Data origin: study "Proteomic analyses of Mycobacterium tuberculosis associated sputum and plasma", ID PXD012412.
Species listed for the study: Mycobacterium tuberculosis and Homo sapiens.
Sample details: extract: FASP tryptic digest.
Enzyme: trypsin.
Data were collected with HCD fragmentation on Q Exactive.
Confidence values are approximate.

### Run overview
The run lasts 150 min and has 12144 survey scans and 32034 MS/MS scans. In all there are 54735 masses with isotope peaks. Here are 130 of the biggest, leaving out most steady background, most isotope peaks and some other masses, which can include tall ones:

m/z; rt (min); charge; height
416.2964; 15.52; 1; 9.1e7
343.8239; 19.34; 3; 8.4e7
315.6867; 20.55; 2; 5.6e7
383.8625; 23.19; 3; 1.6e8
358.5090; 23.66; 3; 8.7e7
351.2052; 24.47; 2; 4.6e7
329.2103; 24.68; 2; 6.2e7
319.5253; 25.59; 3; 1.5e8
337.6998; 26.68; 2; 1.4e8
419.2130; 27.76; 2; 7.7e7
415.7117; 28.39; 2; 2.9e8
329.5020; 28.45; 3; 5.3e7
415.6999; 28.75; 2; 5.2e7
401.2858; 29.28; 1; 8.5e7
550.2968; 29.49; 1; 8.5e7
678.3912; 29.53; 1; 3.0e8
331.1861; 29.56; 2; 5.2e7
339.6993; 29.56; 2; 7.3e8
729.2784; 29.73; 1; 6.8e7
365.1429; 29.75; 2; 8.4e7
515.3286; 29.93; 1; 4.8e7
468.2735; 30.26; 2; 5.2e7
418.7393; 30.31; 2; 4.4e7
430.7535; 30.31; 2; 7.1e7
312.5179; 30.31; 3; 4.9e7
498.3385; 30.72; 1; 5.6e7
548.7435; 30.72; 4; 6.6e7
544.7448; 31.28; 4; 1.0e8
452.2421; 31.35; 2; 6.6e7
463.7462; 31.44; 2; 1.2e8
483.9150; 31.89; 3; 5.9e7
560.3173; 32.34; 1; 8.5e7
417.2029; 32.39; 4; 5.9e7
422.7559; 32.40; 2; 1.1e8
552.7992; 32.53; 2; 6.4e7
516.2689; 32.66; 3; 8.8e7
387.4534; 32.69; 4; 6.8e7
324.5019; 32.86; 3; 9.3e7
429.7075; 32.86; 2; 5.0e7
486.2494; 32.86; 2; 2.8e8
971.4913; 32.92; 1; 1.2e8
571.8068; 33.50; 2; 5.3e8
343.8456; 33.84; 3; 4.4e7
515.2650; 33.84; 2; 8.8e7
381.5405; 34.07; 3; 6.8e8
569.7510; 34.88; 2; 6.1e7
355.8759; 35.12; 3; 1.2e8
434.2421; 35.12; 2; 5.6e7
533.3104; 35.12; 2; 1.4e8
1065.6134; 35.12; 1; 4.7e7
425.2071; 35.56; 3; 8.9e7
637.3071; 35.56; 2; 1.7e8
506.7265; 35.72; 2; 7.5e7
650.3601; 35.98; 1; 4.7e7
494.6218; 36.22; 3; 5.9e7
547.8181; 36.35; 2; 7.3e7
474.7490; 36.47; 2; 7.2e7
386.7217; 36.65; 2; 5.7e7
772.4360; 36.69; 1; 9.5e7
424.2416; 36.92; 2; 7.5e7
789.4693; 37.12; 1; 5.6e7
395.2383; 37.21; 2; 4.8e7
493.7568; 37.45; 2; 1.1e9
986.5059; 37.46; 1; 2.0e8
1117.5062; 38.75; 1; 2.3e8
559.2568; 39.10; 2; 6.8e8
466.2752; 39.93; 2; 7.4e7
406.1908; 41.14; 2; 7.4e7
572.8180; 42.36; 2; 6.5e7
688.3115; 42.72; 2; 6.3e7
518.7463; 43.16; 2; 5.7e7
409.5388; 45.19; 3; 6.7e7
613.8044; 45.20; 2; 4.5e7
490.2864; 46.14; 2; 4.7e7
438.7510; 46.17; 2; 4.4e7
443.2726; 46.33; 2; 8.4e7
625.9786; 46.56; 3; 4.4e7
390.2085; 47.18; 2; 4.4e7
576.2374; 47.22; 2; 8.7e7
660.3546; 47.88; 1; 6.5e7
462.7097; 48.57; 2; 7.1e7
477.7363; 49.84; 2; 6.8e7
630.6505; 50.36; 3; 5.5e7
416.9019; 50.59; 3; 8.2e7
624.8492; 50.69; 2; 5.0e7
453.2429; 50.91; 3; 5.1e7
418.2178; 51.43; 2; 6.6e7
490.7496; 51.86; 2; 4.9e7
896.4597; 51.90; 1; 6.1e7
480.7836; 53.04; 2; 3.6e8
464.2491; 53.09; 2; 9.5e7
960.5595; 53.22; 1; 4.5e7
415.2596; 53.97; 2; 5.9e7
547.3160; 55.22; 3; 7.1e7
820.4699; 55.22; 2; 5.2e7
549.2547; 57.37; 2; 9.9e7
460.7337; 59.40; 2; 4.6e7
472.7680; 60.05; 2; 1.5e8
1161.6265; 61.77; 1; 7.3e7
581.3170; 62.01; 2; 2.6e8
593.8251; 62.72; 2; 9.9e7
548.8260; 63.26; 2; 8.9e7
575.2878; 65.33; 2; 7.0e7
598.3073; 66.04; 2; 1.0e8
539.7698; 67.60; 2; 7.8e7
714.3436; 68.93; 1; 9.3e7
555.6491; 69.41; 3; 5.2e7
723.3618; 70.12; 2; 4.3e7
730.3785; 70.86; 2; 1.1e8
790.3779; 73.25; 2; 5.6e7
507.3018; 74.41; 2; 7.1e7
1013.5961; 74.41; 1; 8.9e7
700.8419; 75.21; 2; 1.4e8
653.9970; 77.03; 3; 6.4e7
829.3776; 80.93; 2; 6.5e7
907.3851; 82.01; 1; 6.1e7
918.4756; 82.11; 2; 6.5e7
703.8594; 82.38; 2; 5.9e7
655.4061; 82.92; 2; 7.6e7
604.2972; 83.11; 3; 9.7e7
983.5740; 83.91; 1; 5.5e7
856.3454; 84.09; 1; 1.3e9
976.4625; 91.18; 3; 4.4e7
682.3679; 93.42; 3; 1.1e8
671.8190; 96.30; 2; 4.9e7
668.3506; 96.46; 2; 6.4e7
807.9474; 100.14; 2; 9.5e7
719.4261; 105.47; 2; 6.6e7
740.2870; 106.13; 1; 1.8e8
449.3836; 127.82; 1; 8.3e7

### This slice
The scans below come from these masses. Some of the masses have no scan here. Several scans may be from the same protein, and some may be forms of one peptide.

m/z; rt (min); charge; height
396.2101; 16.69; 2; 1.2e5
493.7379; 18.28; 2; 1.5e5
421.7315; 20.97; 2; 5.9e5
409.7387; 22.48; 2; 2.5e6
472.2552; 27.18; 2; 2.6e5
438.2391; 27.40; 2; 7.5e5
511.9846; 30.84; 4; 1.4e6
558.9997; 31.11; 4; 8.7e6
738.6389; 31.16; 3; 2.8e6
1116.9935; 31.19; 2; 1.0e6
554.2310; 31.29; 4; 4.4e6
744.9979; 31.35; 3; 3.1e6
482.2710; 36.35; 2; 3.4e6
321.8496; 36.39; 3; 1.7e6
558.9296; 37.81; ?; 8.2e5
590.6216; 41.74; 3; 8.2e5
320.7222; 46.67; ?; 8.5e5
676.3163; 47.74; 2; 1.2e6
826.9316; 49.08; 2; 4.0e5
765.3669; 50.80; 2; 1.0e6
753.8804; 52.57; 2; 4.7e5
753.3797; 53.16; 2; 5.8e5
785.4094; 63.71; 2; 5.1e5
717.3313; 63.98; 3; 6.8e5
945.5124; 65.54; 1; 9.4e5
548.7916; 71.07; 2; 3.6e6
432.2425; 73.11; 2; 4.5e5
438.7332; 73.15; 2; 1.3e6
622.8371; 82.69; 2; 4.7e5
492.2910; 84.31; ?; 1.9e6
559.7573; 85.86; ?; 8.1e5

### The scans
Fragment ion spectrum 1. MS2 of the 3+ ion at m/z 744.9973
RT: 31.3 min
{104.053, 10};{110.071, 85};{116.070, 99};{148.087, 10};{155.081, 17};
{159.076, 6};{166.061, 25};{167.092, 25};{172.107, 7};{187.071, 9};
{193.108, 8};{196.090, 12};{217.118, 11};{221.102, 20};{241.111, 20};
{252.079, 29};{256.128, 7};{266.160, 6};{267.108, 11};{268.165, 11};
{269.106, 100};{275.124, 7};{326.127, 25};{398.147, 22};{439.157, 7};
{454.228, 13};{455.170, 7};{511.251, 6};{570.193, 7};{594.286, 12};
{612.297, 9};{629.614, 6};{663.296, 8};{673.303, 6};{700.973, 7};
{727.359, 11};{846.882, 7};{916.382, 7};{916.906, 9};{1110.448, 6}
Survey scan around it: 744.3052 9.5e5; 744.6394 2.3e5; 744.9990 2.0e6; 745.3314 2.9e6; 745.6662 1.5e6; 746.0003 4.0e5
Ion assignments:
116.070: y1 +P
217.118: y2 +T
727.359: y8
269.106: b2 +MH
398.147: b3 +E
455.170: b4 +G
570.193: b5 +D
256.128: y3-H2O
612.297: y7-H2O
241.111: a2
155.081: internal GP
159.076: internal GT
187.071: internal EG
266.160: internal HK
267.108: internal HE
268.165: internal PGL
275.124: internal HH
439.157: internal HEGD
454.228: internal PGLGE
511.251: internal PGLGEG
104.053: Imm-M
110.071: Imm-H
Candidate peptides:
1) MHEGDEGPGH[Carbamidomethyl]HHKPGLGEGTP	0.10
2) MHEGDEGPGHH[Carbamidomethyl]HKPGLGEGTP	0.10
3) MHEGDEGPGHHH[Carbamidomethyl]KPGLGEGTP	0.10
Positional isomers that this scan does not fully resolve.
From: Protein S100-A9 (S100A9, P06702), if the peptide is right

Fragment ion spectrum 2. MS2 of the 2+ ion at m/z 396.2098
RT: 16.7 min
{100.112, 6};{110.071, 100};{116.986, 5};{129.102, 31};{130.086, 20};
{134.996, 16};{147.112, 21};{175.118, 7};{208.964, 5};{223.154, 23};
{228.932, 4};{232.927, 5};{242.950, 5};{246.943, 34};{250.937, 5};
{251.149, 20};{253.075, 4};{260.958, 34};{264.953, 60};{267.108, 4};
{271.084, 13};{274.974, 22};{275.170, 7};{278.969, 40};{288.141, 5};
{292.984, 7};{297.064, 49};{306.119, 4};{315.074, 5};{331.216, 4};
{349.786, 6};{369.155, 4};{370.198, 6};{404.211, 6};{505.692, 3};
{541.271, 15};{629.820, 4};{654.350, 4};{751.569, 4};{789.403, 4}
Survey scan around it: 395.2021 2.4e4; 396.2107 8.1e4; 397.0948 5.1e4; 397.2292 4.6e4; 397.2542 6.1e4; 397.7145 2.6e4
Ion assignments:
147.112: y1 +K
275.170: y3 +GA
404.211: y4 +E
541.271: y5 +H
654.350: y6 +L
251.149: b2 +HL
129.102: y1-H2O
130.086: y1-NH3
370.198: b3-H2O
223.154: a2
110.071: Imm-H
Candidate peptides:
1) HLHEGAK	0.99
From: Apolipoprotein L1 (APOL1, O14791) (or a close relative)

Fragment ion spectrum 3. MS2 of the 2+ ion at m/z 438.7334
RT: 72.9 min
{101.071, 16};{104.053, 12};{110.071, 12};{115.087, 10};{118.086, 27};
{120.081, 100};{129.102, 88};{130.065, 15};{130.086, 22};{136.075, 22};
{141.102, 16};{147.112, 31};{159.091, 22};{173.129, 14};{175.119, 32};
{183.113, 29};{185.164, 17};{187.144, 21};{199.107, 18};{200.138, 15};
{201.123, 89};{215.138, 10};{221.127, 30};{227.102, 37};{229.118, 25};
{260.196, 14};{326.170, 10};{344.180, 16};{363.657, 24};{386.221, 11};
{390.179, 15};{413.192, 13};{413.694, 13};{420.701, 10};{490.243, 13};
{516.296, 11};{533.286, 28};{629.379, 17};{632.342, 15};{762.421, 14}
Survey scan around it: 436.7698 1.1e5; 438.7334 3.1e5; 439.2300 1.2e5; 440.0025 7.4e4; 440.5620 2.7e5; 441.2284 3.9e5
Ion assignments: none made
Candidate peptides: unknown

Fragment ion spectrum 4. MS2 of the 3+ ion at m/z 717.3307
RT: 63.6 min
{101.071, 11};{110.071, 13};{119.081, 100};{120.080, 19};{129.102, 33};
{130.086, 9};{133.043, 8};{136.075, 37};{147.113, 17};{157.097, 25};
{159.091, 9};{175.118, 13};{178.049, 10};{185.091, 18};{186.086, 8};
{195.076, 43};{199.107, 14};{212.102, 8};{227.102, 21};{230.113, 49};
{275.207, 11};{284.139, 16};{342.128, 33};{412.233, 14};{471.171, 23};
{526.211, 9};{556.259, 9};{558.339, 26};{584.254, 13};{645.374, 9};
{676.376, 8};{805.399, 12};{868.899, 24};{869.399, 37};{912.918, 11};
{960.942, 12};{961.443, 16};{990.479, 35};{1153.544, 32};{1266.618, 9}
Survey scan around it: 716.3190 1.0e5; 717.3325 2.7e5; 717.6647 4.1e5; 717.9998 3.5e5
Ion assignments:
147.113: y1 +K
275.207: y2 +K
558.339: y4 +PW
645.374: y5 +S
805.399: y6 +C[Carbamidomethyl]
990.479: y8 +GQ
1153.544: y9 +Y
1266.618: y10 +L
868.899: y14(2+)
960.942: y16(2+) +PS
230.113: b2 +TQ
129.102: y1-H2O
130.086: y1-NH3
212.102: b2-H2O
342.128: internal PED
412.233: internal PWK
471.171: internal PEDE
526.211: internal PSPED
584.254: internal PEDEL
101.071: Imm-Q
133.043: Imm-C(cam)
136.075: Imm-Y
159.091: Imm-W
869.399: y14(2+)+i
961.443: y16(2+)+i
Candidate peptides:
1) TQPSPEDELYGQC[Carbamidomethyl]SPWKK	0.99
From: Folate receptor gamma (FOLR3, P41439)

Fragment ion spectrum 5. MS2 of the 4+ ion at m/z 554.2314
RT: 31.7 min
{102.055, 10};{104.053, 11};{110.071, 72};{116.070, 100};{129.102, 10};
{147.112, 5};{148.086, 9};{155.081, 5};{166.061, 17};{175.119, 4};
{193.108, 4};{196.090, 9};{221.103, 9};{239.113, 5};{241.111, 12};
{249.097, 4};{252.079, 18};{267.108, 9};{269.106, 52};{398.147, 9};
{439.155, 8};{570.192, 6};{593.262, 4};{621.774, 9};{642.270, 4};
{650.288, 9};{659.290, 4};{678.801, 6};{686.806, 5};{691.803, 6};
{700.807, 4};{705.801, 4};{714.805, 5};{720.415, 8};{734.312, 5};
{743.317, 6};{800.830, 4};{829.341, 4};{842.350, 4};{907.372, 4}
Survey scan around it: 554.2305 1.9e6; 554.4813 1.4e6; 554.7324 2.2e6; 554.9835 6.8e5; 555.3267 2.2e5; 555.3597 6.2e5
Ion assignments:
116.070: y1 +P
269.106: b2 +MH
398.147: b3 +E
570.192: b5 +GD
241.111: a2
155.081: internal GP
239.113: internal HE-CO
249.097: internal HE-H2O
267.108: internal HE
439.155: internal HEGD
102.055: Imm-E
104.053: Imm-M
110.071: Imm-H
Candidate peptides:
1) MHEGDEGPGHHHKPGLGEGTP, carrying a calcium ion in place of two protons (+37.947 Da) at an undetermined site	0.40
From: Protein S100-A9 (S100A9, P06702), if the peptide is right

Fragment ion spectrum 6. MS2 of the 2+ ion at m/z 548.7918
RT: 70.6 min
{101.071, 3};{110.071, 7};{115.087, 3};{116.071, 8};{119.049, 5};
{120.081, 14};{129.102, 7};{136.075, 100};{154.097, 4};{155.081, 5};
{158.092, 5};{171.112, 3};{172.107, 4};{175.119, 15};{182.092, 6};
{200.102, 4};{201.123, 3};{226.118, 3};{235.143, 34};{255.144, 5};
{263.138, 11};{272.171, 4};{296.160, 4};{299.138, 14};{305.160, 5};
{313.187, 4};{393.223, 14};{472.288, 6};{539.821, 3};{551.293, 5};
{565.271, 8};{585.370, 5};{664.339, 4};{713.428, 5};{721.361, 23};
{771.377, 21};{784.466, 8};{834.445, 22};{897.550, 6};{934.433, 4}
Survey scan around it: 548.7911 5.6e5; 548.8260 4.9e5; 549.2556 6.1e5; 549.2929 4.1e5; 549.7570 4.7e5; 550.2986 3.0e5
Ion assignments:
175.119: y1 +R
393.223: y3 +AF
565.271: y5 +GD
664.339: y6 +V
721.361: y7 +G
834.445: y8 +I
263.138: b2 +YV
158.092: y1-NH3
305.160: y2-NH3
235.143: a2
171.112: internal IG
120.081: Imm-F
136.075: Imm-Y
Candidate peptides:
1) YVIGVGDAFR	0.99
From: Integrin alpha-M (ITGAM, P11215)
Probably mixed in: QALAQISLPR [z=2] - b2 200.102, y2 272.171, b3 313.187, y4 472.288, y5 585.370, y6 713.428, y7 784.466, y8 897.550

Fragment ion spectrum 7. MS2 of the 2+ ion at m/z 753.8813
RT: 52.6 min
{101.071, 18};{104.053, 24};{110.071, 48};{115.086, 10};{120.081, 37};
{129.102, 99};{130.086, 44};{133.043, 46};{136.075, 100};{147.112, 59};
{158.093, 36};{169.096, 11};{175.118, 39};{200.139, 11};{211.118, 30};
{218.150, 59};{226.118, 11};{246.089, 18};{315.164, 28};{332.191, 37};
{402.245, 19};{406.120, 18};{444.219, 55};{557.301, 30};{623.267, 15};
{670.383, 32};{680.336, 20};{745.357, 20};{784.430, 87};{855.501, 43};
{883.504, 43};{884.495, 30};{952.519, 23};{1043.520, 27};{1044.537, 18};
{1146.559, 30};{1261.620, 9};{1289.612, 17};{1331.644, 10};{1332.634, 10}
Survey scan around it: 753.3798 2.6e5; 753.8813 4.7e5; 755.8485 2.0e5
Ion assignments:
147.112: y1 +K
218.150: y2 +A
332.191: y3 +N
623.267: y5 +C[Carbamidomethyl]M
444.219: b4
557.301: b5 +L
670.383: b6 +L
784.430: b7 +N
883.504: b8 +V
1043.520: b9 +C[Carbamidomethyl]
680.336: b12(2+) +MNA
129.102: y1-H2O
130.086: y1-NH3
200.139: y2-H2O
315.164: y3-NH3
211.118: b2-NH3
855.501: a8
246.089: internal MN
406.120: internal C[Carbamidomethyl]MN
104.053: Imm-M
133.043: Imm-C(cam)
Candidate peptides:
1) ARTDLLNVC[Carbamidomethyl]MNAK via the M+1 peak	0.99
From: Folate receptor gamma (FOLR3, P41439)

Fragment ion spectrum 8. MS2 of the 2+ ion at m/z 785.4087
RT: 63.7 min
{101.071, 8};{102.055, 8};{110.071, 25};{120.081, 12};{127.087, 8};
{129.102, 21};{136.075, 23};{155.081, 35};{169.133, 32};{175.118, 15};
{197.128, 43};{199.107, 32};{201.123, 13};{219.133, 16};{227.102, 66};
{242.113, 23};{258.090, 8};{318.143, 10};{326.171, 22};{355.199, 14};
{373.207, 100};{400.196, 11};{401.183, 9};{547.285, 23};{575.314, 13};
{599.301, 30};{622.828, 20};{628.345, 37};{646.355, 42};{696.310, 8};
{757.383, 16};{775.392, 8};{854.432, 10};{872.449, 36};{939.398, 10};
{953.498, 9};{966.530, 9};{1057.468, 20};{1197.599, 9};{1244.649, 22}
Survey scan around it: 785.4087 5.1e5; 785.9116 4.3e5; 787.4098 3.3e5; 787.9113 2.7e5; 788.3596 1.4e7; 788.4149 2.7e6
Ion assignments:
219.133: y2 +SI
373.207: y4 +PG
599.301: y6 +PE
1244.649: y12
622.828: y12(2+)
197.128: b2 +VP
326.171: b3 +E
872.449: b8
201.123: y2-H2O
355.199: y4-H2O
854.432: b8-H2O
953.498: b9-H2O
169.133: a2
127.087: internal PG-CO
155.081: internal PG
199.107: internal PE-CO
227.102: internal PE
242.113: internal PGS
318.143: internal PGY
547.285: internal PGYTK
646.355: internal PGYTKV
102.055: Imm-E
136.075: Imm-Y
Candidate peptides:
1) VPEPGYTKVPEPGSI	0.90
From: Small proline-rich protein 3 (SPRR3, Q9UBC9)

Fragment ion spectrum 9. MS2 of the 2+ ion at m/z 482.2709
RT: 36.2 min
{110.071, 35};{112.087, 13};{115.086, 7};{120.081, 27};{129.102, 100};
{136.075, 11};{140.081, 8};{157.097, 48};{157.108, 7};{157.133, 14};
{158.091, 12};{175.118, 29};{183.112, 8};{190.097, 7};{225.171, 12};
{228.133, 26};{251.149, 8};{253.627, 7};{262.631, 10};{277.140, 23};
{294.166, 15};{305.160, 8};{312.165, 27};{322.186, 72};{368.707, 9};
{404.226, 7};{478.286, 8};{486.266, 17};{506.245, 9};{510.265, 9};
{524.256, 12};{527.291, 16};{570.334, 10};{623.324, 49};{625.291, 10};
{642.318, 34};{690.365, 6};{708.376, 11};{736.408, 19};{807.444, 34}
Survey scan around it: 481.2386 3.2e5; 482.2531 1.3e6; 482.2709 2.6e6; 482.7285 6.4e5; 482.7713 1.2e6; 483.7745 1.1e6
Ion assignments:
486.266: y4
623.324: y5 +H
312.165: y5(2+)
736.408: y6 +L
368.707: y6(2+)
807.444: y7 +A
404.226: y7(2+)
157.097: b2 +GV
228.133: b3 +A
129.102: a2
251.149: internal LH
294.166: internal HR
322.186: internal ALH
478.286: internal ALHR
506.245: internal HRPD
110.071: Imm-H
112.087: Imm-R-NH3
Candidate peptides:
1) GVALHRPDV	0.98
From: Immunoglobulin heavy constant mu (IGHM, P01871) (or a close relative)

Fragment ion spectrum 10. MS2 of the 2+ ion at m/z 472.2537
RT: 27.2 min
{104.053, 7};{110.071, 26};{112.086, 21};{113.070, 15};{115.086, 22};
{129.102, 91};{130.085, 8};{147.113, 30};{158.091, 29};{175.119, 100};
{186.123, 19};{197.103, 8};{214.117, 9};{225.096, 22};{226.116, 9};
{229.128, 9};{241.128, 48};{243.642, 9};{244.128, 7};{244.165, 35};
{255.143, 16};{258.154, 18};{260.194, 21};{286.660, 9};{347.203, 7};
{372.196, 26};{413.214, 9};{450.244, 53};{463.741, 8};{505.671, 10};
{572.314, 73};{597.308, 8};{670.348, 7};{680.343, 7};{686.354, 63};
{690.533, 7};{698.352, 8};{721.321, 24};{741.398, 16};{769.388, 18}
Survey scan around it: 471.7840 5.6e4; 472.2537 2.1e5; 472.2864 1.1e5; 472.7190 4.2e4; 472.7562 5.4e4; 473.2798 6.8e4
Ion assignments:
175.119: y1 +R
347.203: y3 +TA
572.314: y5 +PQ
286.660: y5(2+)
686.354: y6 +N
258.154: b2 +TR
372.196: b3 +N
597.308: b5 +PQ
698.352: b6 +T
769.388: b7 +A
158.091: y1-NH3
229.128: y2-NH3
413.214: y7-NH3(2+)
241.128: b2-NH3
680.343: b6-H2O
741.398: a7
463.741: parent-NH3(2+)
226.116: internal PQ
112.086: Imm-R-NH3
Candidate peptides:
1) TRNPQTAR	0.98
From: Pyruvate kinase PKM (PKM, P14618)

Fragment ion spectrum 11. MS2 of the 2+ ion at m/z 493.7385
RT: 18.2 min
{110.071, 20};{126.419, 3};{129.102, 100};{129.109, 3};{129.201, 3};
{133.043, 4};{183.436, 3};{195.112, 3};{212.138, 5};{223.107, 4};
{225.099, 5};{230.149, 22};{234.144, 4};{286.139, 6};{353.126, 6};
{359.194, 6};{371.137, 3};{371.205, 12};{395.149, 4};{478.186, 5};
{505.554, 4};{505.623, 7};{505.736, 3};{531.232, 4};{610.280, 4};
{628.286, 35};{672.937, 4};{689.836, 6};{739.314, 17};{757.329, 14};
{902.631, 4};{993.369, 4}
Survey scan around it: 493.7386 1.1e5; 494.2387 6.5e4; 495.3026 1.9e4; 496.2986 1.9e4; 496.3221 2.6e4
Ion assignments:
234.144: y2 +SK
371.205: y3 +H
531.232: y4 +C[Carbamidomethyl]
628.286: y5 +P
757.329: y6 +E
230.149: b2 +TK
359.194: b3 +E
129.102: y1-H2O
610.280: y5-H2O
739.314: y6-H2O
212.138: b2-H2O
225.099: internal HS
395.149: internal PC[Carbamidomethyl]H
110.071: Imm-H
133.043: Imm-C(cam)
Candidate peptides:
1) TKEPC[Carbamidomethyl]HSK	0.99
From: Small proline-rich protein 3 (SPRR3, Q9UBC9)

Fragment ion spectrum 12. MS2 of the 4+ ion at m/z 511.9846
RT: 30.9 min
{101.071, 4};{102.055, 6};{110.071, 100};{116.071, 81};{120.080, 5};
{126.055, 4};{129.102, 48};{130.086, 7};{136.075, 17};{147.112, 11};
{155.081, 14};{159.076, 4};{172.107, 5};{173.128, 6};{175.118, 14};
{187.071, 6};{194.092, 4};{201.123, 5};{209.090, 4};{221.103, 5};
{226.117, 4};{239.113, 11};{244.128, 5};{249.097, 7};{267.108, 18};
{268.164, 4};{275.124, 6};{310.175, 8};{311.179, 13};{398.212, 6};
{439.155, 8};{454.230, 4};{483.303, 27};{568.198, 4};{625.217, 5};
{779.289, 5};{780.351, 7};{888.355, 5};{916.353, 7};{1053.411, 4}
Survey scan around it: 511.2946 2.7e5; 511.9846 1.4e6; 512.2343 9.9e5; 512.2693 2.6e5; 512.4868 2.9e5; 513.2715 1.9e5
Ion assignments:
116.071: y1 +P
267.108: b2 +HE
439.155: b4 +GD
568.198: b5 +E
625.217: b6 +G
779.289: b8 +PG
916.353: b9 +H
1053.411: b10 +H
249.097: b2-H2O
239.113: a2
888.355: a9
155.081: internal GP
159.076: internal GT
187.071: internal EG
268.164: internal PGL
275.124: internal HH
454.230: internal PGLGE
102.055: Imm-E
110.071: Imm-H
Candidate peptides:
1) HEGDEGPGHHHKPGLGEGTP	0.90
From: Protein S100-A9 (S100A9, P06702)

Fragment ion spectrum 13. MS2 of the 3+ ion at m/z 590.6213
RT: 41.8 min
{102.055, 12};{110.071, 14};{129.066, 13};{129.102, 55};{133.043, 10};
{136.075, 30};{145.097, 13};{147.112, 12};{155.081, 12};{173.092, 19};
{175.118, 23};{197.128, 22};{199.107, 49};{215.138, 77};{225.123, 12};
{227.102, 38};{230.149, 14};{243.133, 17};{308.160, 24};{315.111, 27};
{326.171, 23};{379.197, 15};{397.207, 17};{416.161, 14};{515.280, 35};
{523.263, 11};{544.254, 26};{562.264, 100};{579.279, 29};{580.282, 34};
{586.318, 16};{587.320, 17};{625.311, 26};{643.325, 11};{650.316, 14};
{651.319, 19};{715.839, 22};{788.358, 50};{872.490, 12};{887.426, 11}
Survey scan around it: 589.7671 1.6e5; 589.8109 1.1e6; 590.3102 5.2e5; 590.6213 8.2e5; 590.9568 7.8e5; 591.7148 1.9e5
Ion assignments:
147.112: y1 +K
562.264: y5
788.358: y7 +PE
887.426: y8 +V
715.839: y13(2+)
129.102: y1-H2O
230.149: y2-H2O
544.254: y5-H2O
308.160: internal VPE-H2O
315.111: internal PGC[Carbamidomethyl]
326.171: internal VPE
416.161: internal PGC[Carbamidomethyl]T
643.325: internal PGC[Carbamidomethyl]TKV
102.055: Imm-E
133.043: Imm-C(cam)
Candidate peptides:
1) IPEPGC[Carbamidomethyl]TKVPEPGC[Carbamidomethyl]TK	0.90
From: Small proline-rich protein 3 (SPRR3, Q9UBC9)

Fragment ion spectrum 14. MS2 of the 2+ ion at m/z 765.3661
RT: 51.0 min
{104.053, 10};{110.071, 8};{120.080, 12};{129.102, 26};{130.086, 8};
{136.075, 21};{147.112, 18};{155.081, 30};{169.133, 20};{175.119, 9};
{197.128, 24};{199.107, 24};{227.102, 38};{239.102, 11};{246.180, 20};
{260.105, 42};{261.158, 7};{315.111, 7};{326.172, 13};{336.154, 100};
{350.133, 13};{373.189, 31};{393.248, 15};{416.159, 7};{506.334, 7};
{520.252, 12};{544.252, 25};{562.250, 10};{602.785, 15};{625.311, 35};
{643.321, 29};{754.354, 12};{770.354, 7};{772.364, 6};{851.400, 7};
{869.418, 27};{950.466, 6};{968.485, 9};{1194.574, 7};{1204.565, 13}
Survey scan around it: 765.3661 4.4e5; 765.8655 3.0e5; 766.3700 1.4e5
Ion assignments:
239.102: y2 +GY
336.154: y3 +P
562.250: y5 +PE
1204.565: y11
602.785: y11(2+)
197.128: b2 +VP
326.172: b3 +E
869.418: b8
968.485: b9 +V
1194.574: b11 +PE
851.400: b8-H2O
950.466: b9-H2O
169.133: a2
155.081: internal PG
199.107: internal PE-CO
227.102: internal PE
315.111: internal PGC[Carbamidomethyl]
416.159: internal PGC[Carbamidomethyl]T
544.252: internal PGC[Carbamidomethyl]TK
643.321: internal PGC[Carbamidomethyl]TKV
136.075: Imm-Y
Candidate peptides:
1) VPEPGC[Carbamidomethyl]TKVPEPGY	0.90
From: Small proline-rich protein 3 (SPRR3, Q9UBC9)

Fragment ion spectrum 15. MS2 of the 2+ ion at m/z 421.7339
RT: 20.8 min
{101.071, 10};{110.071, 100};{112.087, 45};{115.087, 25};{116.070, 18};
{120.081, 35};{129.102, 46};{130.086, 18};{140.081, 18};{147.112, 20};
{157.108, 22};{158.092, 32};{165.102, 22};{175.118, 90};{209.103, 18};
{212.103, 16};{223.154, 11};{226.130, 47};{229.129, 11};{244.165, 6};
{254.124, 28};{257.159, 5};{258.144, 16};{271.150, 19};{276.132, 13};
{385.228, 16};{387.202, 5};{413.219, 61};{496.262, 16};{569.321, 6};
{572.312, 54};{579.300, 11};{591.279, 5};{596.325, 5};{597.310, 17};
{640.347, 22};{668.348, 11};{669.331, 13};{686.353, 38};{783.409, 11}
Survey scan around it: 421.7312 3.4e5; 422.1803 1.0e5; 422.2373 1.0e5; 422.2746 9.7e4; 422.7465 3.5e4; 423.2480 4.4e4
Compared with scan 10, the neutral mass is about 101.04 Da lighter. The peaks in common include that scan's y1, y5 and y6. Shifted by that mass: that scan's b3 to 271.150 (b2 here), b5 to 496.262 (b4 here), b6 to 597.310 (b5 here), b7 to 668.348 (b6 here).
Ion assignments:
175.118: y1 +R
572.312: y5
686.353: y6 +N
271.150: b2 +RN
496.262: b4 +PQ
597.310: b5 +T
668.348: b6 +A
157.108: y1-H2O
158.092: y1-NH3
229.129: y2-NH3
669.331: y6-NH3
254.124: b2-NH3
579.300: b5-H2O
640.347: a6
413.219: parent-NH3(2+)
212.103: internal NP
101.071: Imm-Q
112.087: Imm-R-NH3
Candidate peptides:
1) RNPQTAR	0.99
From: Pyruvate kinase PKM (PKM, P14618)

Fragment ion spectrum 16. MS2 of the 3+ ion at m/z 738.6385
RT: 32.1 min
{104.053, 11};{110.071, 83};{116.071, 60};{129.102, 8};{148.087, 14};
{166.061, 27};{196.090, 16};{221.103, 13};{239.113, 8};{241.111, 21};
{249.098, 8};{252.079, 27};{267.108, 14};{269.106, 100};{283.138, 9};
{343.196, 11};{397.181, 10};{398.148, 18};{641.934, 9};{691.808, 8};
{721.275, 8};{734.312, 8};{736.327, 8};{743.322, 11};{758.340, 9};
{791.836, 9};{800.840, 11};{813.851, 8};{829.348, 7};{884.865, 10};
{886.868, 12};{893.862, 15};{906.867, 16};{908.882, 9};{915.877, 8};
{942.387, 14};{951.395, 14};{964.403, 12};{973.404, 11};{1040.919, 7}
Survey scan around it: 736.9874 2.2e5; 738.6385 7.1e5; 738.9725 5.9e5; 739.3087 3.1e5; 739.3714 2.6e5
Ion assignments:
116.071: y1 +P
758.340: y15(2+)
908.882: y18(2+) +GDE
973.404: y19(2+) +E
269.106: b2 +MH
398.148: b3 +E
813.851: y16-H2O(2+)
964.403: y19-H2O(2+)
1040.919: b20-H2O(2+)
241.111: a2
239.113: internal HE-CO
249.098: internal HE-H2O
267.108: internal HE
104.053: Imm-M
110.071: Imm-H
Candidate peptides:
1) MHEGDEGPGHHHKPGLGEGTP plus a calcium ion in place of two protons (+37.947 Da), site not determined	0.40
From: Protein S100-A9 (S100A9, P06702), if the peptide is right

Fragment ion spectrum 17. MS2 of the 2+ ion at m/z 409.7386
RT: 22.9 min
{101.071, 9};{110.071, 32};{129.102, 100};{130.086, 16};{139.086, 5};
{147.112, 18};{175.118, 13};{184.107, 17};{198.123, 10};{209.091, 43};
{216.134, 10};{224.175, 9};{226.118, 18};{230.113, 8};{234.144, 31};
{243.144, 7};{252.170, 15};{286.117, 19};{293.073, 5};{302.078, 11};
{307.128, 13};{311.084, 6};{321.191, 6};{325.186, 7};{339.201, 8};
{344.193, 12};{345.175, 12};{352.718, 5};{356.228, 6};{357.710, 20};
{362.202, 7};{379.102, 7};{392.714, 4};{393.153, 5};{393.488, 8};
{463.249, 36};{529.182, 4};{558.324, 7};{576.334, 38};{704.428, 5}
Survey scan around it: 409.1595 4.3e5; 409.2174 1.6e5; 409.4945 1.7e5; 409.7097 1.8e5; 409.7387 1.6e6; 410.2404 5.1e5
Ion assignments:
147.112: y1 +K
234.144: y2 +S
362.202: y3 +Q
463.249: y4 +T
576.334: y5 +L
704.428: y6 +K
352.718: y6(2+)
243.144: b2 +NK
356.228: b3 +L
129.102: y1-H2O
130.086: y1-NH3
216.134: y2-H2O
344.193: y3-H2O
345.175: y3-NH3
558.324: y5-H2O
226.118: b2-NH3
339.201: b3-NH3
101.071: Imm-Q
Candidate peptides:
1) NKLTQSK	0.99
From: Complement C3 (C3, P01024) (or a close relative)

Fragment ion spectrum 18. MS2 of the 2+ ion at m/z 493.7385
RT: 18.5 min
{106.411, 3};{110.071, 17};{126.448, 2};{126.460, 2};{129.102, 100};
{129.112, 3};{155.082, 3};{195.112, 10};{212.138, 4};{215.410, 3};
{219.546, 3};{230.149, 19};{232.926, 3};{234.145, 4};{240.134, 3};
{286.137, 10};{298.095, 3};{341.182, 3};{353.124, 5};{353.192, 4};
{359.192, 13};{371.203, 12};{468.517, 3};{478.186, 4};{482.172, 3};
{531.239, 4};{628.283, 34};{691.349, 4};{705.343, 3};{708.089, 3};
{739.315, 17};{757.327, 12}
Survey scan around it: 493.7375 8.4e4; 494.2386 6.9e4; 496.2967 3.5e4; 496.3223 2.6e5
Same precursor as scan 11 and at about the same time. The peaks in common include scan 11's b2, b3, y2, y3, y5 and y6.
Ion assignments:
234.145: y2 +SK
371.203: y3 +H
628.283: y5 +PC[Carbamidomethyl]
757.327: y6 +E
230.149: b2 +TK
359.192: b3 +E
129.102: y1-H2O
353.192: y3-H2O
739.315: y6-H2O
212.138: b2-H2O
341.182: b3-H2O
298.095: internal C[Carbamidomethyl]H
110.071: Imm-H
Candidate peptides:
1) TKEPC[Carbamidomethyl]HSK	0.99
From: Small proline-rich protein 3 (SPRR3, Q9UBC9)

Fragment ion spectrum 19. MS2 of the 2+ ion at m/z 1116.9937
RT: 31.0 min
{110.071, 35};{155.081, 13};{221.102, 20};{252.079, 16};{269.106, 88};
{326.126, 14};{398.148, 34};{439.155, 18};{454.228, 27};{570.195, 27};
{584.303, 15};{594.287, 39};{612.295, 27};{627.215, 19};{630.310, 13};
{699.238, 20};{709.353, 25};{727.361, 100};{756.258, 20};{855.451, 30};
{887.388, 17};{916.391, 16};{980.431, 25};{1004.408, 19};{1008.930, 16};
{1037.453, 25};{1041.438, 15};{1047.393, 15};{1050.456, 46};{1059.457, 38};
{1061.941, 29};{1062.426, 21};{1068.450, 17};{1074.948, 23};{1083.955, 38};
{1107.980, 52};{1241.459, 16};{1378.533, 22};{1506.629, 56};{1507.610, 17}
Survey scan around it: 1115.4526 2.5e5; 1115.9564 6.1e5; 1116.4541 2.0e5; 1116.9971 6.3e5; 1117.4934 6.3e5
Ion assignments:
630.310: y7
727.361: y8 +P
855.451: y9 +K
269.106: b2 +MH
398.148: b3 +E
570.195: b5 +GD
699.238: b6 +E
756.258: b7 +G
1047.393: b10 +PGH
1241.459: b11 +H[Carbamidomethyl]
1378.533: b12 +H
1506.629: b13 +K
887.388: b16(2+) +PGL
980.431: b18(2+) +GE
1008.930: b19(2+) +G
1059.457: b20(2+) +T
612.295: y7-H2O
709.353: y8-H2O
1050.456: b20-H2O(2+)
1107.980: parent-H2O(2+)
155.081: internal GP
439.155: internal HEGD
454.228: internal PGLGE
110.071: Imm-H
Candidate peptides:
1) MHEGDEGPGHH[Carbamidomethyl]HKPGLGEGTP	0.55
2) MHEGDEGPGHHH[Carbamidomethyl]KPGLGEGTP	0.10
3) MHEGDEGPGH[Carbamidomethyl]HHKPGLGEGTP	0.05
Positional isomers that this scan does not fully resolve.
From: Protein S100-A9 (S100A9, P06702), if the peptide is right

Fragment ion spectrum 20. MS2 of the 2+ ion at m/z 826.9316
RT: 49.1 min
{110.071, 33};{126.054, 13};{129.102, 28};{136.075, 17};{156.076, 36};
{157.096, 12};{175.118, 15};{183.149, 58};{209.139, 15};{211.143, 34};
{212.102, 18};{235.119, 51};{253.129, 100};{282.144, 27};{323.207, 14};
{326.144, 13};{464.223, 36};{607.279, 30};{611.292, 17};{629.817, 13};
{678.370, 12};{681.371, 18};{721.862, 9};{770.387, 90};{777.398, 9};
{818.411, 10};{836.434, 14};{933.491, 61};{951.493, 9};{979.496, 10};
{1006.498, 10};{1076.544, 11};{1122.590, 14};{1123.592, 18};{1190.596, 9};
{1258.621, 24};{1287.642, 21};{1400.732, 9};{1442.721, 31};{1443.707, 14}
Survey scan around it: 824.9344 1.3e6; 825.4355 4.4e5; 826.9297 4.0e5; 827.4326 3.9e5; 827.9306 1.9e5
Ion assignments:
156.076: y1 +H
253.129: y2 +P
464.223: y4 +PN
611.292: y5 +F
836.434: y7 +PK
933.491: y8 +P
1258.621: y11 +PNN
629.817: y11(2+)
1442.721: y13 +PS
721.862: y13(2+)
770.387: y14(2+) +P
211.143: b2 +LP
1400.732: b13
235.119: y2-H2O
183.149: a2
818.411: parent-NH3(2+)
212.102: internal PN
282.144: internal PPS
323.207: internal PPK
326.144: internal PNN
607.279: internal PPSPNN
681.371: internal PPKFPN
110.071: Imm-H
Candidate peptides:
1) LPPSPNNPPKFPNPH	0.99
From: Mucin-7 (MUC7, Q8TAX7)

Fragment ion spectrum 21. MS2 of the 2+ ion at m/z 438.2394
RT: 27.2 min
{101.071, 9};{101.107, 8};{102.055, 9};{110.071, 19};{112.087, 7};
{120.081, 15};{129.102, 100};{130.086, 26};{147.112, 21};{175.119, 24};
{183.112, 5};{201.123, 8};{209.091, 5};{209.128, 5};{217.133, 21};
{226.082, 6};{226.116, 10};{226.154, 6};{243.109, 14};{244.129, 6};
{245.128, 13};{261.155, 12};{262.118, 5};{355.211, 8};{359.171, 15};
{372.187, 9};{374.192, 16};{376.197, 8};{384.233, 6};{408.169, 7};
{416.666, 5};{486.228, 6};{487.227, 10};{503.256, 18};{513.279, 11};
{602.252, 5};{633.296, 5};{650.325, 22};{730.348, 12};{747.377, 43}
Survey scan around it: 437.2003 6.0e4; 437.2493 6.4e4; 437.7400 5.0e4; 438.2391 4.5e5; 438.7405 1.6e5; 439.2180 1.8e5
Ion assignments:
147.112: y1 +K
261.155: y2 +N
503.256: y4 +NQ
650.325: y5 +F
747.377: y6 +P
374.192: y6(2+)
226.154: b2 +KP
129.102: y1-H2O
130.086: y1-NH3
244.129: y2-NH3
372.187: y3-NH3
486.228: y4-NH3
633.296: y5-NH3
730.348: y6-NH3
209.128: b2-NH3
355.211: b3-H2O
101.107: a1
217.133: internal PF-CO
243.109: internal NQ
245.128: internal PF
262.118: internal FN
359.171: internal PFN
487.227: internal PFNQ
101.071: Imm-Q
120.081: Imm-F
Candidate peptides:
1) KPFNQNK	0.99
From: Receptor-type tyrosine-protein phosphatase C (PTPRC, P08575)

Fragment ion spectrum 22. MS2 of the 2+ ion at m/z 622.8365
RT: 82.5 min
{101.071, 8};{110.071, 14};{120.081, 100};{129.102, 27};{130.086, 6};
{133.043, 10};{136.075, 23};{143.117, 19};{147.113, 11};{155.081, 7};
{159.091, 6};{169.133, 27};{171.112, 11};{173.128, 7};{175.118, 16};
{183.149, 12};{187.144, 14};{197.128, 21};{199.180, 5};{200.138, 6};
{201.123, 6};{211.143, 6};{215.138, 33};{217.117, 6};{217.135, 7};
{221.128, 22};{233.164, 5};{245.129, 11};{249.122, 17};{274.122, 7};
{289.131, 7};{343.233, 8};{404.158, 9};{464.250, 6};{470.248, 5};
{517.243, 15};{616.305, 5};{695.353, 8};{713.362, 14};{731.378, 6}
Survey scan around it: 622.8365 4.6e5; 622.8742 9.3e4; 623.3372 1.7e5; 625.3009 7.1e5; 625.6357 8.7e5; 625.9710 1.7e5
Ion assignments:
215.138: y2 +PV
731.378: y6
464.250: y8(2+) +PV
171.112: b2 +GI
197.128: y2-H2O
713.362: y6-H2O
143.117: a2
404.158: internal C[Carbamidomethyl]KD
517.243: internal LC[Carbamidomethyl]KD
120.081: Imm-F
133.043: Imm-C(cam)
Candidate peptides:
1) GIFPVLC[Carbamidomethyl]KDPV	0.60
From: Pyruvate kinase PKM (PKM, P14618), if the peptide is right

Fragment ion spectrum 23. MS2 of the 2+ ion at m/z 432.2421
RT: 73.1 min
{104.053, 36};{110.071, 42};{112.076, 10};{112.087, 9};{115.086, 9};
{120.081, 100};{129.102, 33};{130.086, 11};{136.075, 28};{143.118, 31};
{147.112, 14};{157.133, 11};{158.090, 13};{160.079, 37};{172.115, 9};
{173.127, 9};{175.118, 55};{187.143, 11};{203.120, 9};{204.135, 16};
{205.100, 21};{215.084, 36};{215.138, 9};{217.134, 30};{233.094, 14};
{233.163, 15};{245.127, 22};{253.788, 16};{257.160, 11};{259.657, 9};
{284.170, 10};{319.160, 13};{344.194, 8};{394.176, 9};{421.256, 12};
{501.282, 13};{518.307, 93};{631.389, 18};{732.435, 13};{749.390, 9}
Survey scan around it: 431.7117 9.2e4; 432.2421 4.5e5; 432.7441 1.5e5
Ion assignments:
175.118: y1 +R
421.256: y3 +FV
518.307: y4 +P
259.657: y4(2+)
631.389: y5 +I
732.435: y6 +T
233.094: b2 +MT
158.090: y1-NH3
257.160: y2-NH3
501.282: y4-NH3
215.084: b2-H2O
205.100: a2
187.143: internal TI-CO
215.138: internal TI
217.134: internal PF-CO
245.127: internal PF
344.194: internal PFV
104.053: Imm-M
112.087: Imm-R-NH3
120.081: Imm-F
Candidate peptides:
1) MTIPFVR	0.99
From: Trifunctional enzyme subunit alpha, mitochondrial (HADHA, P40939)

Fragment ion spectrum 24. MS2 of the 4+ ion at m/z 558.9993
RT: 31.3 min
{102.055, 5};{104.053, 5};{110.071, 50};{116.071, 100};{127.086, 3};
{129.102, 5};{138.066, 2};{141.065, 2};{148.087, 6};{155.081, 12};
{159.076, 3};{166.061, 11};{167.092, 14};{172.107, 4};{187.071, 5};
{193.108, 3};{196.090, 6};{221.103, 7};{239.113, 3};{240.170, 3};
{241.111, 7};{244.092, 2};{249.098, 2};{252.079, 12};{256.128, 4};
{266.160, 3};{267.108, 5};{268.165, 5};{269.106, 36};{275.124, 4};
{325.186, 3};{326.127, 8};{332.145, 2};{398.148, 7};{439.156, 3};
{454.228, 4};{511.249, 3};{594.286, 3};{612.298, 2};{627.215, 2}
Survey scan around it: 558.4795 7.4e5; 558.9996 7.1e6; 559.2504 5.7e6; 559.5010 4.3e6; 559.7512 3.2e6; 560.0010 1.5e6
Ion assignments:
116.071: y1 +P
269.106: b2 +MH
398.148: b3 +E
256.128: y3-H2O
612.298: y7-H2O
241.111: a2
127.086: internal GP-CO
141.065: internal GT-H2O
155.081: internal GP
159.076: internal GT
187.071: internal EG
239.113: internal HE-CO
244.092: internal GEG
249.098: internal HE-H2O
266.160: internal HK
267.108: internal HE
268.165: internal PGL
275.124: internal HH
325.186: internal PGLG
332.145: internal H[Carbamidomethyl]H
439.156: internal HEGD
454.228: internal PGLGE
511.249: internal PGLGEG
102.055: Imm-E
104.053: Imm-M
110.071: Imm-H
Candidate peptides:
1) MHEGDEGPGH[Carbamidomethyl]HHKPGLGEGTP	0.10
2) MHEGDEGPGHHH[Carbamidomethyl]KPGLGEGTP	0.10
3) MHEGDEGPGHH[Carbamidomethyl]HKPGLGEGTP	0.10
Positional isomers that this scan does not fully resolve.
From: Protein S100-A9 (S100A9, P06702), if the peptide is right

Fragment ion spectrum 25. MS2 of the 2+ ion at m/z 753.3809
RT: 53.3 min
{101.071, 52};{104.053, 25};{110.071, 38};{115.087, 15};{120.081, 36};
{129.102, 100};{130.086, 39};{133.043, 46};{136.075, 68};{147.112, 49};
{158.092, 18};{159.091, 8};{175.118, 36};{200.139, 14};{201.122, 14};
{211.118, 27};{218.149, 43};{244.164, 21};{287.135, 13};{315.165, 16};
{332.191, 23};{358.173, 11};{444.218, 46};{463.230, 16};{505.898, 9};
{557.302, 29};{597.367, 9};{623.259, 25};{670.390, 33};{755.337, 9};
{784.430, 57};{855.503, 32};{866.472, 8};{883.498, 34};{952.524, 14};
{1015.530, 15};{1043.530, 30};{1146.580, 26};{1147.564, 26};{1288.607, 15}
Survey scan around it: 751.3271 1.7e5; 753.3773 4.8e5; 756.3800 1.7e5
Ion assignments:
147.112: y1 +K
218.149: y2 +A
332.191: y3 +N
463.230: y4 +M
623.259: y5 +C[Carbamidomethyl]
444.218: b4
557.302: b5 +L
670.390: b6 +L
784.430: b7 +N
883.498: b8 +V
1043.530: b9 +C[Carbamidomethyl]
1288.607: b11 +MN
129.102: y1-H2O
130.086: y1-NH3
200.139: y2-H2O
201.122: y2-NH3
315.165: y3-NH3
211.118: b2-NH3
866.472: b8-NH3
855.503: a8
1015.530: a9
104.053: Imm-M
133.043: Imm-C(cam)
Candidate peptides:
1) ARTDLLNVC[Carbamidomethyl]MNAK	0.99
From: Folate receptor gamma (FOLR3, P41439)

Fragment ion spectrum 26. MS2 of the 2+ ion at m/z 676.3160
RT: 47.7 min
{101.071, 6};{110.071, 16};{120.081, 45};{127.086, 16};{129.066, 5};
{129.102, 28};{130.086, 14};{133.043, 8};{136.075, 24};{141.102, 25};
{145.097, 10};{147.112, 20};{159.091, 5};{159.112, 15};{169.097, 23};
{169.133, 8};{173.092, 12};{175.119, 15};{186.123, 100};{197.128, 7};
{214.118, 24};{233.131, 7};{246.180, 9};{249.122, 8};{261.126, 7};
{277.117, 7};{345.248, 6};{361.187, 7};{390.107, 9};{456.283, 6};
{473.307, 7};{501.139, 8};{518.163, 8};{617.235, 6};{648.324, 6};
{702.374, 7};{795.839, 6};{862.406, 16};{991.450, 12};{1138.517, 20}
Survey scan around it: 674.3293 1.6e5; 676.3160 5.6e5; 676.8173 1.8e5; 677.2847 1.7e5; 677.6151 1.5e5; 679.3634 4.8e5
Ion assignments:
147.112: y1 +K
246.180: y2 +V
345.248: y3 +V
473.307: y4 +Q
702.374: y6 +ND
862.406: y7 +C[Carbamidomethyl]
991.450: y8 +E
1138.517: y9 +F
214.118: b2 +NV
361.187: b3 +F
129.102: y1-H2O
130.086: y1-NH3
456.283: y4-NH3
186.123: a2
249.122: internal FE-CO
277.117: internal FE
390.107: internal C[Carbamidomethyl]ND
518.163: internal C[Carbamidomethyl]NDQ
101.071: Imm-Q
120.081: Imm-F
133.043: Imm-C(cam)
Candidate peptides:
1) NVFEC[Carbamidomethyl]NDQVVK	0.99
From: Integrin alpha-M (ITGAM, P11215)

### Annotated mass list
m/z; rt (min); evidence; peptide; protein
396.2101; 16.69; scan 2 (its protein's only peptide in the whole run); HLHEGAK; APOL1 (or a close relative) (rests on one peptide)
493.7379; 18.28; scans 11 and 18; TKEPC[Carbamidomethyl]HSK; SPRR3
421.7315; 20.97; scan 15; RNPQTAR; PKM
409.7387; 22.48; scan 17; NKLTQSK; C3 (or a close relative)
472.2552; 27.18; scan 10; TRNPQTAR; PKM
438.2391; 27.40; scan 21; KPFNQNK; PTPRC
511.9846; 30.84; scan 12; HEGDEGPGHHHKPGLGEGTP; S100A9
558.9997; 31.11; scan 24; MHEGDEGPGH[Carbamidomethyl]HHKPGLGEGTP (only a guess); S100A9, if the peptide is right
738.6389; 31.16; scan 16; MHEGDEGPGHHHKPGLGEGTP plus a calcium ion in place of two protons (+37.947 Da), site not determined (only a guess); S100A9, if the peptide is right
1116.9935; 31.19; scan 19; MHEGDEGPGHH[Carbamidomethyl]HKPGLGEGTP (uncertain); S100A9, if the peptide is right
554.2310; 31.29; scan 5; MHEGDEGPGHHHKPGLGEGTP with a calcium ion in place of two protons (+37.947 Da) (unlocalised) (only a guess); S100A9, if the peptide is right
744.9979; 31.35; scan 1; MHEGDEGPGH[Carbamidomethyl]HHKPGLGEGTP (only a guess); S100A9, if the peptide is right
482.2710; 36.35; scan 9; GVALHRPDV; IGHM (or a close relative)
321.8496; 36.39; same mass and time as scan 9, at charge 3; GVALHRPDV; IGHM (or a close relative)
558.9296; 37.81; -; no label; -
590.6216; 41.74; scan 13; IPEPGC[Carbamidomethyl]TKVPEPGC[Carbamidomethyl]TK; SPRR3
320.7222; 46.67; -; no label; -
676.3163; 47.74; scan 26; NVFEC[Carbamidomethyl]NDQVVK; ITGAM
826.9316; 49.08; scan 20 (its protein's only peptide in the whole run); LPPSPNNPPKFPNPH; MUC7 (rests on one peptide)
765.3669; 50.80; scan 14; VPEPGC[Carbamidomethyl]TKVPEPGY; SPRR3
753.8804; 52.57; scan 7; ARTDLLNVC[Carbamidomethyl]MNAK via the M+1 peak; FOLR3
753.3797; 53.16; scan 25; ARTDLLNVC[Carbamidomethyl]MNAK; FOLR3
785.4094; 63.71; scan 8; VPEPGYTKVPEPGSI; SPRR3
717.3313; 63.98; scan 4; TQPSPEDELYGQC[Carbamidomethyl]SPWKK; FOLR3
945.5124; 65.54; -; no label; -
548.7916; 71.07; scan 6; YVIGVGDAFR; ITGAM
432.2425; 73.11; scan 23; MTIPFVR; HADHA
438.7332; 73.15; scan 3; no label; -
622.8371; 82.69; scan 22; GIFPVLC[Carbamidomethyl]KDPV (uncertain); PKM, if the peptide is right
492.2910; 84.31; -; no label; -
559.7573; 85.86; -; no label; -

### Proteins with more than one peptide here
- Scans 4, 7 and 25: 2 peptides of Folate receptor gamma (FOLR3, P41439). These scans cover residues 29-41 and 45-62 of its 245 residues.
- Scans 6 and 26: 2 peptides of Integrin alpha-M (ITGAM, P11215). These scans cover residues 283-292 and 634-644 of its 1152 residues.
- Scans 8, 11, 13, 14 and 18: 4 peptides of Small proline-rich protein 3 (SPRR3, Q9UBC9). These scans cover residues 37-44, 53-68 and 93-115 of its 169 residues.
- Scans 10 and 15: 2 peptides of Pyruvate kinase PKM (PKM, P14618). These scans cover residues 454-461 of its 531 residues. Scan 22 may belong here too.